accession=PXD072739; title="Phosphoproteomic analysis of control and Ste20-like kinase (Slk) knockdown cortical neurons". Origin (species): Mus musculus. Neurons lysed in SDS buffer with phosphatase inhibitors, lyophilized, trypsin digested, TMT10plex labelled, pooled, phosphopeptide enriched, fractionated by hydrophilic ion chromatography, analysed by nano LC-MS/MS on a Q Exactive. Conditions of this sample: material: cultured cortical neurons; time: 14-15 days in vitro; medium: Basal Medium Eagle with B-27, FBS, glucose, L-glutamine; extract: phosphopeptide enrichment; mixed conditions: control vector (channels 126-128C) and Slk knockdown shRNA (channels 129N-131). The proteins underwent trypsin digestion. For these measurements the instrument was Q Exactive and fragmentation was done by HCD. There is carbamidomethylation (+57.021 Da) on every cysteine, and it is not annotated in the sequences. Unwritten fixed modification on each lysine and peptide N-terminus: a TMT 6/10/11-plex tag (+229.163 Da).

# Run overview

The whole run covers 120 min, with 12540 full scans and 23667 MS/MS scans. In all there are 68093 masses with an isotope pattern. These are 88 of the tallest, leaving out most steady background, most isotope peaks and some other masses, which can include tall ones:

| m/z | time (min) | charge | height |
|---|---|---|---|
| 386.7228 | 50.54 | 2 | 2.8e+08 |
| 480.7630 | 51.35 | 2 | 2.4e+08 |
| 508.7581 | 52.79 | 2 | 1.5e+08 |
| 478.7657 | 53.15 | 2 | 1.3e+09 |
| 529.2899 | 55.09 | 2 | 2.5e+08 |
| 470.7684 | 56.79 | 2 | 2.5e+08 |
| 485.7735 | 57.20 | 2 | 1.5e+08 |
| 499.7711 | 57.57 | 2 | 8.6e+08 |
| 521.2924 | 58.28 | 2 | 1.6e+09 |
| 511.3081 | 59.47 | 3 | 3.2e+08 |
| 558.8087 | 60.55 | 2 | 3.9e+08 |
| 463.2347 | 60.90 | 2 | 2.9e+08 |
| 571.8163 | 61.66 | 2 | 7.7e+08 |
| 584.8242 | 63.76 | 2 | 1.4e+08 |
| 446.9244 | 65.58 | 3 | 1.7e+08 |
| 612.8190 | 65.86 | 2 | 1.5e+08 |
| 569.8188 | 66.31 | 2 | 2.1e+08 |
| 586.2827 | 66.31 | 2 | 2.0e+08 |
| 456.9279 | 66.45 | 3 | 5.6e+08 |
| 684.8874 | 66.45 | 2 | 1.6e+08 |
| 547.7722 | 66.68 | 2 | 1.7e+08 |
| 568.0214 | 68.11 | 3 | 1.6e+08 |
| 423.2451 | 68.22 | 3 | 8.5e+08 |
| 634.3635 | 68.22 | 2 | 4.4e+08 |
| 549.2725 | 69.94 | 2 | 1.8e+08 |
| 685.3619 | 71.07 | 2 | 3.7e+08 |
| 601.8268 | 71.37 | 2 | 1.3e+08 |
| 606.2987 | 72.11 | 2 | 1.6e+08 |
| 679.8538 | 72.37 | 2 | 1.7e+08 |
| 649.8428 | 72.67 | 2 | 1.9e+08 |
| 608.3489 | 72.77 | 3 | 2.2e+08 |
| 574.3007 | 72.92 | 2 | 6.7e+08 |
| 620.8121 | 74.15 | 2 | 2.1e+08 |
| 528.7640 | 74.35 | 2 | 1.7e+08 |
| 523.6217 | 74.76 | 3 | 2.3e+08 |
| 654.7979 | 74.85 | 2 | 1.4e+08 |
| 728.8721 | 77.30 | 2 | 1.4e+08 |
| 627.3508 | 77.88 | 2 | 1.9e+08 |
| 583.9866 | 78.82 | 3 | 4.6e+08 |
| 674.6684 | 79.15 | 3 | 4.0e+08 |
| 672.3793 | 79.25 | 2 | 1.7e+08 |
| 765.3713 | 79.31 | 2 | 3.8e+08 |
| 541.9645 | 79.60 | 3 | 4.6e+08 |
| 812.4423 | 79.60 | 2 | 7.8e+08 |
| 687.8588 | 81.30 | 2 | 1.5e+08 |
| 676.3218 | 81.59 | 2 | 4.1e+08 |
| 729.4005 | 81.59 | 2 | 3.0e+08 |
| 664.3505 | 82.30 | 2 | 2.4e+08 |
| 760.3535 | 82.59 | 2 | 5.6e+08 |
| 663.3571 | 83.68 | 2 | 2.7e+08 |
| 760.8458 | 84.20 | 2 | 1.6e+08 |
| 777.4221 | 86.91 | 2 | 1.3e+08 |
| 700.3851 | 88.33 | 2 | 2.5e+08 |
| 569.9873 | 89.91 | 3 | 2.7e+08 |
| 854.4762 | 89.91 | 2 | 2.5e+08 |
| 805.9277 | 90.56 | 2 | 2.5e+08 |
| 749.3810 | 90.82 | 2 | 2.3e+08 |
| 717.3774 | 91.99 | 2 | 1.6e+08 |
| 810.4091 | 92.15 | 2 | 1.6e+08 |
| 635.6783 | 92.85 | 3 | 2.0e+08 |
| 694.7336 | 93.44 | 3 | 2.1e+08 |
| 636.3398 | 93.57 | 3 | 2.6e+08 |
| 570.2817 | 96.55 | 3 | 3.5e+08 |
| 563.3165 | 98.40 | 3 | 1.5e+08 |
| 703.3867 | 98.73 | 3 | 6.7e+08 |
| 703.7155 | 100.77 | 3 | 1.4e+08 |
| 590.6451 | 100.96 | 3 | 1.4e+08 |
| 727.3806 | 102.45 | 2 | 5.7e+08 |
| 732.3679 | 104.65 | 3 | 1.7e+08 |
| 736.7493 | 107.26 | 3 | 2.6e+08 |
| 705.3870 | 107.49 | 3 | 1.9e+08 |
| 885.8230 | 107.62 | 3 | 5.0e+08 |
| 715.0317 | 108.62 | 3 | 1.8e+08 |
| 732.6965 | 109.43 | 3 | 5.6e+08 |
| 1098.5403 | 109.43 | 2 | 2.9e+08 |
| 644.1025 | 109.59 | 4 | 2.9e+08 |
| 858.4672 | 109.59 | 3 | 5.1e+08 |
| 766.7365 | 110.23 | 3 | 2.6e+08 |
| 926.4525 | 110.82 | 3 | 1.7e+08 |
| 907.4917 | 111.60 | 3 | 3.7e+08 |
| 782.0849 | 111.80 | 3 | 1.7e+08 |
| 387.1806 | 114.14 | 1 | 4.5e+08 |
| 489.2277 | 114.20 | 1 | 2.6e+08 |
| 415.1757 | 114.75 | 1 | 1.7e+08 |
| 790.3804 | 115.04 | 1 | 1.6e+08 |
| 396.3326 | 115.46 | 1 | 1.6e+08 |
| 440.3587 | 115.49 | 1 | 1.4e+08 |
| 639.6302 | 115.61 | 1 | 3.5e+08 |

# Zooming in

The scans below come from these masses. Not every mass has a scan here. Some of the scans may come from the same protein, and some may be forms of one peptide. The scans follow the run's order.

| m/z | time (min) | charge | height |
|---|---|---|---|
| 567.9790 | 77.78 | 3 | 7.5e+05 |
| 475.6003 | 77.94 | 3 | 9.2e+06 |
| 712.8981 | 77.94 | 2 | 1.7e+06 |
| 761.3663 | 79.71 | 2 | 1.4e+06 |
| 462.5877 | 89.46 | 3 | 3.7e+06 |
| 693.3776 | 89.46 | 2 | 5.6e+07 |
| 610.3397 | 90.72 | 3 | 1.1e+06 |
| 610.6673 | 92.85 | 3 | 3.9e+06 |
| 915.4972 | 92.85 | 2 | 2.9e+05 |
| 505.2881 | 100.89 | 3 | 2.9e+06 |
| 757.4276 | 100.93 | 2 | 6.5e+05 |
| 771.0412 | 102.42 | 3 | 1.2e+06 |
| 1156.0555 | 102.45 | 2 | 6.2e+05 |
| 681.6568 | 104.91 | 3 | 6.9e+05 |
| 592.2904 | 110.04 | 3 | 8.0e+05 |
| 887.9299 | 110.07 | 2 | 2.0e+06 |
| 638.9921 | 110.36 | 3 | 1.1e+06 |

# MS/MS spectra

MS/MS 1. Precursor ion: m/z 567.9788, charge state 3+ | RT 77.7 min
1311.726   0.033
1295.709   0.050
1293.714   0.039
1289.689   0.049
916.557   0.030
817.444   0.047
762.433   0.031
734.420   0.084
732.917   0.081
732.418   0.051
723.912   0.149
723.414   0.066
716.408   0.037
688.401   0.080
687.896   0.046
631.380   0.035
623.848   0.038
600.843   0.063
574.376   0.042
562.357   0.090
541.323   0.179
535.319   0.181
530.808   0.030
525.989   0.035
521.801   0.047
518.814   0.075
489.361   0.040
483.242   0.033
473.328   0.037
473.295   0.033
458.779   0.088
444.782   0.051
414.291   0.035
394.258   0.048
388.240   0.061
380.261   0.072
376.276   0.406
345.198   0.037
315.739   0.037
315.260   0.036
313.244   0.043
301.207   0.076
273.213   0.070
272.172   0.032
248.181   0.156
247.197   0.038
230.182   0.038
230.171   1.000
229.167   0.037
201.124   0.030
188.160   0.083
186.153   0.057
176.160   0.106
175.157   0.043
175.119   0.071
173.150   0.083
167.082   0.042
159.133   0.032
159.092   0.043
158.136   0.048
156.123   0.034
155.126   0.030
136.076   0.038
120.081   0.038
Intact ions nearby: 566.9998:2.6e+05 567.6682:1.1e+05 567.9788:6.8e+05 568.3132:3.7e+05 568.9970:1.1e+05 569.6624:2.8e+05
Peak labels:
y1 +K: 376.276
y2 +W: 562.357
b1 +A: 301.207
b3++ +KE: 394.258
b4 +E: 916.557
b4++: 458.779
y3-H3PO4: 631.380
y4-H3PO4: 688.401
y5-H3PO4: 817.444
b6-H3PO4++: 521.801
a1: 273.213
precursor-H3PO4+++: 535.319
immonium W: 159.092
cleaved tag: 230.171
Proposed sequence: AKEEGS[Phospho]WK 0.99
Protein: Sodium/potassium-transporting ATPase subunit beta-1 (Atp1b1, P14094)

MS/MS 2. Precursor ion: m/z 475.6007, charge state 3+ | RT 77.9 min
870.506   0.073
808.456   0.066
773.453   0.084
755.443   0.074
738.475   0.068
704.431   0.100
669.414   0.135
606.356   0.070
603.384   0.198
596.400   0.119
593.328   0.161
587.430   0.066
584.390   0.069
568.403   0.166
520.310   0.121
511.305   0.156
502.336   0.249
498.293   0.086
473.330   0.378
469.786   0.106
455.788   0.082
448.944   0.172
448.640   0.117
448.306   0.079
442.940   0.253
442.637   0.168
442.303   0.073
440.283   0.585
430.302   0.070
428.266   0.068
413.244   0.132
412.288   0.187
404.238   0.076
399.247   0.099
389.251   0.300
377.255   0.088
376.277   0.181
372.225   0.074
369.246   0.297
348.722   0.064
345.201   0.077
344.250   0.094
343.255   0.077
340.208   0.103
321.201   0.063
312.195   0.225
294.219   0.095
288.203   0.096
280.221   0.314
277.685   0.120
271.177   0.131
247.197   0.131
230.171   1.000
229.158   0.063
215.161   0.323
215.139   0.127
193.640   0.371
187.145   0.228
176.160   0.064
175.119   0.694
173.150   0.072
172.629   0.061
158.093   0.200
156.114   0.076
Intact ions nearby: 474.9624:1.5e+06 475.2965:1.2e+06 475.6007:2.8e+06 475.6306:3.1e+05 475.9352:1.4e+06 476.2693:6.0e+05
Peak labels:
y1 +R: 175.119
y2 +L: 288.203
y3 +T: 389.251
y4 +L: 502.336
y5 +T: 603.384
y6 +T: 704.431
b1++ +R: 193.640
b2++ +A: 229.158
b3++ +P: 277.685
y1-NH3: 158.093
y2-NH3: 271.177
y3-NH3: 372.225
y7-H3PO4: 773.453
y8-H3PO4: 870.506
b2-NH3: 440.283
b4-H3PO4++: 312.195
b6-H3PO4++: 413.244
b7-H3PO4++: 469.786
b8-H3PO4++: 520.310
precursor-H3PO4+++: 442.940
cleaved tag: 230.171
Proposed sequence: RAPS[Phospho]TTLTLR 0.95 / RAPST[Phospho]TLTLR 0.05
Protein: SH3 and multiple ankyrin repeat domains protein 3 (Shank3, Q4ACU6)

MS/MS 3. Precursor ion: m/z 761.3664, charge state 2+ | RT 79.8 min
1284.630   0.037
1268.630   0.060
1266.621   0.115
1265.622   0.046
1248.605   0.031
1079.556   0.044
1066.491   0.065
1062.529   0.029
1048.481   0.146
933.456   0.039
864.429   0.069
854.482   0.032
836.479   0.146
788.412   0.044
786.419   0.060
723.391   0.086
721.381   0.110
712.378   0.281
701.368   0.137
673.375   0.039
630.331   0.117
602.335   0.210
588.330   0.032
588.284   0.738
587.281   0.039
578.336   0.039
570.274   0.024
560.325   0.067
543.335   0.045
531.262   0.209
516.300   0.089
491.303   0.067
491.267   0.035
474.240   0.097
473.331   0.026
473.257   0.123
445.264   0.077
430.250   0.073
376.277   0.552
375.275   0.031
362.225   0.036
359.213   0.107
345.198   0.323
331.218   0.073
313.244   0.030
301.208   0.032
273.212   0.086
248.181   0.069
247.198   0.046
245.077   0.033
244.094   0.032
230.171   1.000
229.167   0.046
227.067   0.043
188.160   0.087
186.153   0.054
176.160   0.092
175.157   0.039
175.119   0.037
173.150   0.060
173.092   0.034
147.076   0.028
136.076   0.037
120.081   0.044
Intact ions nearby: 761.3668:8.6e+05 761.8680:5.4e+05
Peak labels:
y1 +K: 376.277
y2 +D: 491.303
b1 +D: 345.198
b2 +Q: 473.257
b3 +D: 588.284
b4 +L: 701.368
b5 +Y: 864.429
y3-H3PO4: 560.325
y4-H3PO4: 723.391
y5-H3PO4: 836.479
y7-H3PO4: 1079.556
b3-H2O: 570.274
b6-H3PO4: 933.456
b7-H3PO4: 1048.481
a2: 445.264
a4: 673.375
precursor-H3PO4++: 712.378
QD internal: 244.094
immonium Y: 136.076
cleaved tag: 230.171
Proposed sequence: DQDLYS[Phospho]DK 0.99
Protein: Oxysterol-binding protein-related protein 8 (Osbpl8, B9EJ86)

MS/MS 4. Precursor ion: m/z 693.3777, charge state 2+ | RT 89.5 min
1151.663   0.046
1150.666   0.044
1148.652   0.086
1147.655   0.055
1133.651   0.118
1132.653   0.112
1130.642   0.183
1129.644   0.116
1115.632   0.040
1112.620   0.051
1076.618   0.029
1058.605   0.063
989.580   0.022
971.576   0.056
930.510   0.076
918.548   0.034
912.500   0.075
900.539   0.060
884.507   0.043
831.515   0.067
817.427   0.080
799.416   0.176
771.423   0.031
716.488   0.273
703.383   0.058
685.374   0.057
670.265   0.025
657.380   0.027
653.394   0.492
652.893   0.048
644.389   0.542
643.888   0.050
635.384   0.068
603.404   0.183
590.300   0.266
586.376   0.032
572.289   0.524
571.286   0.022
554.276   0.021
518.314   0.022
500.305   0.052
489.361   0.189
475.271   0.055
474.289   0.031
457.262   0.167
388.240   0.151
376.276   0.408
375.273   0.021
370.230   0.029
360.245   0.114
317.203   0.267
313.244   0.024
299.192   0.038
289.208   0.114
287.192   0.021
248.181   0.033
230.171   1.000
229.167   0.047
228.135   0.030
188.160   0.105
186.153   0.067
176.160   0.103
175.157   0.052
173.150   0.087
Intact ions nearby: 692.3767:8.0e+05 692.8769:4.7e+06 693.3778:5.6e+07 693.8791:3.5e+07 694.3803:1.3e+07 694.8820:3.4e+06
Peak labels:
y1 +K: 376.276
y2 +L: 489.361
y3 +N: 603.404
y4 +I: 716.488
y5 +D: 831.515
b1 +S: 317.203
b2 +A: 388.240
b4 +S[Phospho]D: 670.265
y3-NH3: 586.376
y6-H3PO4: 900.539
y7-H3PO4: 971.576
b2-H2O: 370.230
b3-H3PO4: 457.262
b4-H3PO4: 572.289
b5-H3PO4: 685.374
b6-H3PO4: 799.416
b7-H3PO4: 912.500
a1: 289.208
a2: 360.245
precursor-H3PO4++: 644.389
IN internal: 228.135
cleaved tag: 230.171
Proposed sequence: SAS[Phospho]DINLK 0.99
Protein: SH3 and multiple ankyrin repeat domains protein 3 (Shank3, Q4ACU6)

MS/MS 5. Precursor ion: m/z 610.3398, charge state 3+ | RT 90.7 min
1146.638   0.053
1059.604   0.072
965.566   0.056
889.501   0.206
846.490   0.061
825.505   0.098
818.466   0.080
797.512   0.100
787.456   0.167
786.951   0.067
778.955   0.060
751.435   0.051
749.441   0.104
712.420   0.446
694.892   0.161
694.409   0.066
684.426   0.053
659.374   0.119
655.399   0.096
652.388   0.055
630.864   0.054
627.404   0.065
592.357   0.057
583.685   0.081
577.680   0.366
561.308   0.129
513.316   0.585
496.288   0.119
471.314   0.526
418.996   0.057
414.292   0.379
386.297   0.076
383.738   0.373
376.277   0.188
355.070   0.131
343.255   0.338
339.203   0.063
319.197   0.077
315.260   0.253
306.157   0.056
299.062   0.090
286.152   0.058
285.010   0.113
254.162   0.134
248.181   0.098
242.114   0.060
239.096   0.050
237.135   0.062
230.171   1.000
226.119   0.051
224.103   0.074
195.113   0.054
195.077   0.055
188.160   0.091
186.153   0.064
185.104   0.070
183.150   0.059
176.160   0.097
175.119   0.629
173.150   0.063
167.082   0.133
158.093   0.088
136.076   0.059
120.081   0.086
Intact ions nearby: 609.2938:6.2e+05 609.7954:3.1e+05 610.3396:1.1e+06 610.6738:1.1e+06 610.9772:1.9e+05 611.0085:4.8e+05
Peak labels:
y1 +R: 175.119
y4 +PLQ: 513.316
y6++ +PR: 383.738
b1 +L: 343.255
b2 +A: 414.292
b3 +G: 471.314
b5 +PS: 655.399
b6 +G: 712.420
b7 +L: 825.505
y1-NH3: 158.093
y2-NH3: 286.152
y4-NH3: 496.288
y5-NH3: 652.388
y6-NH3: 749.441
y12-H3PO4++: 630.864
y13-H3PO4++: 659.374
y14-H3PO4++: 694.892
b6-H2O: 694.409
b9-H3PO4: 965.566
b14-H3PO4++: 778.955
a1: 315.260
a2: 386.297
a5: 627.404
a6: 684.426
a7: 797.512
precursor-H3PO4+++: 577.680
GPS-H2O internal: 224.103
AGP internal: 226.119
GPS internal: 242.114
PR internal: 254.162
PLQ internal: 339.203
PRPLQ internal: 592.357
cleaved tag: 230.171
Proposed sequence: LAGPSGLAS[Phospho]PRPLQR 0.99
Protein: SH3 and multiple ankyrin repeat domains protein 3 (Shank3, Q4ACU6)

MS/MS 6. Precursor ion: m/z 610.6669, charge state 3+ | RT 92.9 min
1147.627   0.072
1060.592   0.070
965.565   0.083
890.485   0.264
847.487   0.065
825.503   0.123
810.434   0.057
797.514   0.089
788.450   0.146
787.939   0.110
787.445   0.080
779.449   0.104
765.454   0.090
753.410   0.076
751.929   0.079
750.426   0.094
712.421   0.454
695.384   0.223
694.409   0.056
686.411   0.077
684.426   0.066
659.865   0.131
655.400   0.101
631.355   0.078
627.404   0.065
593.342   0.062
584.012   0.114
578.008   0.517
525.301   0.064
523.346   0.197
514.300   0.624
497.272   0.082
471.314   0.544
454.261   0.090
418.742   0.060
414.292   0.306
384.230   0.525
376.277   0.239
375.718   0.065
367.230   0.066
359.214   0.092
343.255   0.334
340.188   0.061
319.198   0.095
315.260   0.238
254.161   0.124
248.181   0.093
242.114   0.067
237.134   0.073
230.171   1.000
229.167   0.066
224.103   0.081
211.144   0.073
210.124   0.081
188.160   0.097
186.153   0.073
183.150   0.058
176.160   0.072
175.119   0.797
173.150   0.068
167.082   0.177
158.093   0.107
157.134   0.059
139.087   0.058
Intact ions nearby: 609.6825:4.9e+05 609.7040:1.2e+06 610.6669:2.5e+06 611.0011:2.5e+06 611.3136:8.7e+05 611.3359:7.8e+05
Against scan 5, the neutral mass is about 0.98 Da heavier. Shared peaks include scan 5's b1, b2, b3, b5, b6, b7 and y1. Shifted by that mass, divided by the ion's charge: scan 5's y4 to 514.300, y6++ to 384.230.
Peak labels:
y1 +R: 175.119
y4 +PLQ[Deamidated]: 514.300
y6++ +PR: 384.230
b1 +L: 343.255
b2 +A: 414.292
b3 +G: 471.314
b5 +PS: 655.400
b6 +G: 712.421
b7 +L: 825.503
y1-NH3: 158.093
y4-NH3: 497.272
y6-NH3: 750.426
y6-NH3++: 375.718
y7-H3PO4++: 418.742
y8-H3PO4++: 454.261
y12-H3PO4++: 631.355
y13-H3PO4++: 659.865
y14-H3PO4++: 695.384
b6-H2O: 694.409
b9-H3PO4: 965.565
b14-H3PO4++: 779.449
a1: 315.260
a5: 627.404
a6: 684.426
a7: 797.514
precursor-H3PO4+++: 578.008
PL-CO internal: 183.150
PL internal: 211.144
GPS-H2O internal: 224.103
GPS internal: 242.114
PR internal: 254.161
PLQ[Deamidated] internal: 340.188
PRPLQ[Deamidated] internal: 593.342
cleaved tag: 230.171
Proposed sequence: LAGPSGLAS[Phospho]PRPLQ[Deamidated]R 0.90
Protein: SH3 and multiple ankyrin repeat domains protein 3 (Shank3, Q4ACU6)

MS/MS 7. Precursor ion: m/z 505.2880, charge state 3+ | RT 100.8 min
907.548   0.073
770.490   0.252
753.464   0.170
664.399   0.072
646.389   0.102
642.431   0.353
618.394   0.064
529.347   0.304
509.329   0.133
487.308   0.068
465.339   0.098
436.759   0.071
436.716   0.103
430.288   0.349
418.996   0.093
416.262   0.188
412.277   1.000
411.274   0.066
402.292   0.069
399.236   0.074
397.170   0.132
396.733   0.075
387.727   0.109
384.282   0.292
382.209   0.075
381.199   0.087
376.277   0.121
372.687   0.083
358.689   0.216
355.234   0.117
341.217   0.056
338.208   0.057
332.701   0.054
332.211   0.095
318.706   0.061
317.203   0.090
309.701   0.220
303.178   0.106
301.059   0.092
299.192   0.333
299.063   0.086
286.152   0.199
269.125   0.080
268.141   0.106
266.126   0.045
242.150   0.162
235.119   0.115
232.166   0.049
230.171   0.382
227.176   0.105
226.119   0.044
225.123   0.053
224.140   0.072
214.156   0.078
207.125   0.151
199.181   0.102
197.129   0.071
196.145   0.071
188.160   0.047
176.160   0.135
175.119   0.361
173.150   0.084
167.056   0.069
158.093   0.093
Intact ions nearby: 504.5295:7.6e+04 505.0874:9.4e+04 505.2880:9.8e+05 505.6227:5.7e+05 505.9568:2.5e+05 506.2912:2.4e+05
Peak labels:
y1 +R: 175.119
y2 +Q: 303.178
y3 +L: 416.262
y4 +L: 529.347
y5 +L: 642.431
y6 +Q: 770.490
y7 +H: 907.548
b1 +S[Phospho]: 397.170
b4++ +LPH: 372.687
b5++ +Q: 436.716
y1-NH3: 158.093
y2-NH3: 286.152
y3-NH3: 399.236
y6-NH3: 753.464
b2-H3PO4: 412.277
b3-H3PO4: 509.329
b4-H3PO4: 646.389
b5-H3PO4++: 387.727
LL-CO internal: 199.181
PH-CO internal: 207.125
QL-CO internal: 214.156
LL internal: 227.176
PH internal: 235.119
QL internal: 242.150
HQ internal: 266.126
QLL internal: 355.234
cleaved tag: 230.171
Proposed sequence: S[Phospho]LPHQLLLQR 0.99
Protein: SH3 and multiple ankyrin repeat domains protein 3 (Shank3, Q4ACU6)

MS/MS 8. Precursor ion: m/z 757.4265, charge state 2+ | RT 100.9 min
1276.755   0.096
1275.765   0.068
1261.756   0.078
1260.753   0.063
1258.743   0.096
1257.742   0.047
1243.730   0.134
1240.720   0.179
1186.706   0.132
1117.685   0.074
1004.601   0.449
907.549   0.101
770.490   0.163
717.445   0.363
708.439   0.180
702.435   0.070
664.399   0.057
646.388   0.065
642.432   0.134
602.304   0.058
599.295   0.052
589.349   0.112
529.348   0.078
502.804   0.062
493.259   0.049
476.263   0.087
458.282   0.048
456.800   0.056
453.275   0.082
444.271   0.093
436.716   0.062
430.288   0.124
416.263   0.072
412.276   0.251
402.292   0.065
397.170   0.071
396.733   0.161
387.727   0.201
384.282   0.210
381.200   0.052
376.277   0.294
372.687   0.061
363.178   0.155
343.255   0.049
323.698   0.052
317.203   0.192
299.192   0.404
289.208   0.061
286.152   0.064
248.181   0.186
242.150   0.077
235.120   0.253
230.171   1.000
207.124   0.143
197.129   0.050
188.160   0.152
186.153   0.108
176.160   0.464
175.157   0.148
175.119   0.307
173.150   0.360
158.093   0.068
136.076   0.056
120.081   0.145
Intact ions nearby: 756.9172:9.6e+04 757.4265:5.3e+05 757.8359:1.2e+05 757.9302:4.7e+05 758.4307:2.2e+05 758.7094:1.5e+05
Same neutral mass as scan 7, at another charge and at about the same time. The peaks in common include scan 7's b1, b5++, y1, y3, y4, y5, y6 and y7.
Peak labels:
y1 +R: 175.119
y3 +LQ: 416.263
y4 +L: 529.348
y5 +L: 642.432
y6 +Q: 770.490
y7 +H: 907.549
y8 +P: 1004.601
y8++: 502.804
y9 +L: 1117.685
b1 +S[Phospho]: 397.170
b5++: 436.716
b6++ +L: 493.259
y1-NH3: 158.093
y2-NH3: 286.152
b2-H3PO4: 412.276
b4-H3PO4: 646.388
b5-H3PO4++: 387.727
b6-H3PO4++: 444.271
precursor-H3PO4++: 708.439
PHQ internal: 363.178
LPHQ internal: 476.263
PHQLL internal: 589.349
PHQLLL internal: 702.435
cleaved tag: 230.171
Proposed sequence: S[Phospho]LPHQLLLQR 0.99
Protein: SH3 and multiple ankyrin repeat domains protein 3 (Shank3, Q4ACU6)

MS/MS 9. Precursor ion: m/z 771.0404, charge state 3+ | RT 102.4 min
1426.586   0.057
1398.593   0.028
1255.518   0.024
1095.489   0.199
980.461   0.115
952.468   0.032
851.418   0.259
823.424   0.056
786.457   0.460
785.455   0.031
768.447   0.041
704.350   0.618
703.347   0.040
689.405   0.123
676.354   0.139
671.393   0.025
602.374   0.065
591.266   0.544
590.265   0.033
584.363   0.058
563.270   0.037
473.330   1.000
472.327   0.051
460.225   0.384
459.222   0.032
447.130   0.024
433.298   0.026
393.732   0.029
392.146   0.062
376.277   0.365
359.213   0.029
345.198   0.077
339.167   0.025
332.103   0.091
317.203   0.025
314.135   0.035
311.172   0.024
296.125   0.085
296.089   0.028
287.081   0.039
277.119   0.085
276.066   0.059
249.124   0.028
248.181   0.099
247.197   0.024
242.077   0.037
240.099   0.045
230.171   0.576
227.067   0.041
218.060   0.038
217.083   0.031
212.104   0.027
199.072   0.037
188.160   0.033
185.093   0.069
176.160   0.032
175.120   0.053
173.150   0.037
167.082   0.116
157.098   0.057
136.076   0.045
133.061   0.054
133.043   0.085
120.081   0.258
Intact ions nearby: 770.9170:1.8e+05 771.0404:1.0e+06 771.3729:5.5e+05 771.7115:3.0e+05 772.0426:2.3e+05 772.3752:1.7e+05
Peak labels:
y1 +K: 376.277
y2 +P: 473.330
y3 +E: 602.374
y4 +S: 689.405
y5 +P: 786.457
y5++: 393.732
b1 +D: 345.198
b2 +D: 460.225
b3 +M: 591.266
b4 +I: 704.350
b5 +F: 851.418
b6 +E: 980.461
b7 +D: 1095.489
b8 +C: 1255.518
b10 +GN: 1426.586
y3-H2O: 584.363
y4-H2O: 671.393
y5-H2O: 768.447
a1: 317.203
a3: 563.270
a4: 676.354
a5: 823.424
a6: 952.468
a10: 1398.593
PS-CO internal: 157.098
PS-H2O internal: 167.082
PS internal: 185.093
SE-H2O internal: 199.072
SE internal: 217.083
CG internal: 218.060
FE-CO internal: 249.124
DC internal: 276.066
FE internal: 277.119
PSE-H2O internal: 296.125
NVP internal: 311.172
PSE internal: 314.135
CGN internal: 332.103
FED internal: 392.146
DCGN internal: 447.130
immonium F: 120.081
immonium C(cam): 133.043
cleaved tag: 230.171
Proposed sequence: DDMIFEDCGNVPSEPK 0.99
Protein: Sodium/potassium-transporting ATPase subunit beta-1 (Atp1b1, P14094)

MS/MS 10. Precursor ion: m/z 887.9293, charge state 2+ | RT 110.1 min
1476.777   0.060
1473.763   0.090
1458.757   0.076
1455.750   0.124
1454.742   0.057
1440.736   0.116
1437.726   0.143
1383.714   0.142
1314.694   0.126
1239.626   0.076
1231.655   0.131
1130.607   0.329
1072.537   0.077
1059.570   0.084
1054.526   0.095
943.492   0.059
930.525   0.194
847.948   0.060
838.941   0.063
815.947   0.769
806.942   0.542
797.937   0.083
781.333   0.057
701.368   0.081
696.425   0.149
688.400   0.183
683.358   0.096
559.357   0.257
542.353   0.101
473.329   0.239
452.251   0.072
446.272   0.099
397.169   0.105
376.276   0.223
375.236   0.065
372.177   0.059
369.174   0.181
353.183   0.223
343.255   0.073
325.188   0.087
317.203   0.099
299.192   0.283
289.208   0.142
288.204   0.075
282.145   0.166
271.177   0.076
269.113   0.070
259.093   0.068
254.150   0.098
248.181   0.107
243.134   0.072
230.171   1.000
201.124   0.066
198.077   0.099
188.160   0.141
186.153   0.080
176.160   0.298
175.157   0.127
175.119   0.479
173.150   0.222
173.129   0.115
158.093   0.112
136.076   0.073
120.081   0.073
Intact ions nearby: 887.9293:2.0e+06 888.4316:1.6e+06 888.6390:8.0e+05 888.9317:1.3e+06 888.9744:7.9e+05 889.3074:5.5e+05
Peak labels:
y1 +R: 175.119
y2 +I: 288.204
y3 +S: 375.236
y4 +A: 446.272
y5 +L: 559.357
y6 +E: 688.400
y8 +LE: 930.525
y9 +E: 1059.570
y10 +A: 1130.607
y11 +T: 1231.655
b1 +S[Phospho]: 397.169
y1-NH3: 158.093
y2-NH3: 271.177
y12-CH4SO: 1314.694
b5-CH4SO: 781.333
a1: 369.174
precursor-H3PO4++: 838.941
ELE internal: 372.177
cleaved tag: 230.171
Proposed sequence: S[Phospho]M[Oxidation]TAELEELASIR 0.98
Protein: SH3 and multiple ankyrin repeat domains protein 3 (Shank3, Q4ACU6)

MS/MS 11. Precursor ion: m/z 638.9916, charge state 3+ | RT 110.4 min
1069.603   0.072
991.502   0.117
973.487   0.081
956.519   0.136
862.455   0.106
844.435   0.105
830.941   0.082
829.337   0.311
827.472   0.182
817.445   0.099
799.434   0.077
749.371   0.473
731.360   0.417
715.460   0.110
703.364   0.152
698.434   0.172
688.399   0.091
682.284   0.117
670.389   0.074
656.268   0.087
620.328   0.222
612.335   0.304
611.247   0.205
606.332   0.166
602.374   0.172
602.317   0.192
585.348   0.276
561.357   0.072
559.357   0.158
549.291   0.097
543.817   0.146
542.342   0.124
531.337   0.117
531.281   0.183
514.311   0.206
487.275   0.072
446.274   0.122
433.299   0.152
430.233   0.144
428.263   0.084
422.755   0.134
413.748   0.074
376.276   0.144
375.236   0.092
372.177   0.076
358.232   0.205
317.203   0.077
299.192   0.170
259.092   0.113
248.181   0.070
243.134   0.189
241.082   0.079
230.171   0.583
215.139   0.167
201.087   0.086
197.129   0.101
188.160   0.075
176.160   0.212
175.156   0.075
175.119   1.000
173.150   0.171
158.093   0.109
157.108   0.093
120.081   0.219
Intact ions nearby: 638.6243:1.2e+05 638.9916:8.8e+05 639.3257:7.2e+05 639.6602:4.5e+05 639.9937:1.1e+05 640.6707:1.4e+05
Peak labels:
y1 +R: 175.119
y4 +SIR: 531.337
y5 +A: 602.374
y6 +L: 715.460
y6++: 358.232
y7++ +E: 422.755
y8++ +E: 487.275
y9++ +L: 543.817
b5: 829.337
y1-H2O: 157.108
y1-NH3: 158.093
y4-NH3: 514.311
y5-NH3: 585.348
y6-NH3: 698.434
y7-NH3: 827.472
y7-H2O++: 413.748
y8-NH3: 956.519
y9-NH3: 1069.603
b2-H3PO4: 430.233
b3-H3PO4: 531.281
b3-H2O: 611.247
b4-H3PO4: 602.317
b4-H2O: 682.284
b5-H3PO4: 731.360
b7-H3PO4: 973.487
precursor-H3PO4+++: 606.332
AE internal: 201.087
EL-CO internal: 215.139
EE-H2O internal: 241.082
EL internal: 243.134
EE internal: 259.092
ELE internal: 372.177
ASIR internal: 428.263
cleaved tag: 230.171
Proposed sequence: S[Phospho]MTAELEELASIRR 0.90 / SMT[Phospho]AELEELASIRR 0.05
Protein: SH3 and multiple ankyrin repeat domains protein 3 (Shank3, Q4ACU6)

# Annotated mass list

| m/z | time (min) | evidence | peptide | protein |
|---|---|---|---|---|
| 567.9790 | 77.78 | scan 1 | AKEEGS[Phospho]WK | Atp1b1 |
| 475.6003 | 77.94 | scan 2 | RAPS[Phospho]TTLTLR (site uncertain) | Shank3 |
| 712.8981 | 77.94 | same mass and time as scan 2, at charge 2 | RAPS[Phospho]TTLTLR (site uncertain) | Shank3 |
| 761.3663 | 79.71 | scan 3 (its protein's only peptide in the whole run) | DQDLYS[Phospho]DK | Osbpl8 (rests on one peptide) |
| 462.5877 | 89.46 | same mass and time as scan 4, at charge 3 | SAS[Phospho]DINLK | Shank3 |
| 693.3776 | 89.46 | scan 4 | SAS[Phospho]DINLK | Shank3 |
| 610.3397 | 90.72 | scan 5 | LAGPSGLAS[Phospho]PRPLQR | Shank3 |
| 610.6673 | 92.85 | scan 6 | LAGPSGLAS[Phospho]PRPLQ[Deamidated]R | Shank3 |
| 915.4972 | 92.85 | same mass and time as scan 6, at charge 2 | LAGPSGLAS[Phospho]PRPLQ[Deamidated]R | Shank3 |
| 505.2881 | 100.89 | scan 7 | S[Phospho]LPHQLLLQR | Shank3 |
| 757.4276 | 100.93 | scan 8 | S[Phospho]LPHQLLLQR | Shank3 |
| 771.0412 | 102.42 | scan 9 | DDMIFEDCGNVPSEPK | Atp1b1 |
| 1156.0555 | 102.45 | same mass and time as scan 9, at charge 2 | DDMIFEDCGNVPSEPK | Atp1b1 |
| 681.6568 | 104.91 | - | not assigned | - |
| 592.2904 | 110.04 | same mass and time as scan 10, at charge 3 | S[Phospho]M[Oxidation]TAELEELASIR | Shank3 |
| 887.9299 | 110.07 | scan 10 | S[Phospho]M[Oxidation]TAELEELASIR | Shank3 |
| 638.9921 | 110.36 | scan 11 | S[Phospho]MTAELEELASIRR (site uncertain) | Shank3 |

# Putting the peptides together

- Scans 1 and 9: 2 peptides of Sodium/potassium-transporting ATPase subunit beta-1 (Atp1b1, P14094). These scans cover residues 6-13 and 119-134 of its 304 residues.
- Scans 2, 4, 5, 6, 7, 8, 10 and 11: 6 peptides of SH3 and multiple ankyrin repeat domains protein 3 (Shank3, Q4ACU6). These scans cover residues 358-380, 394-403, 682-691 and 694-707 of its 1730 residues.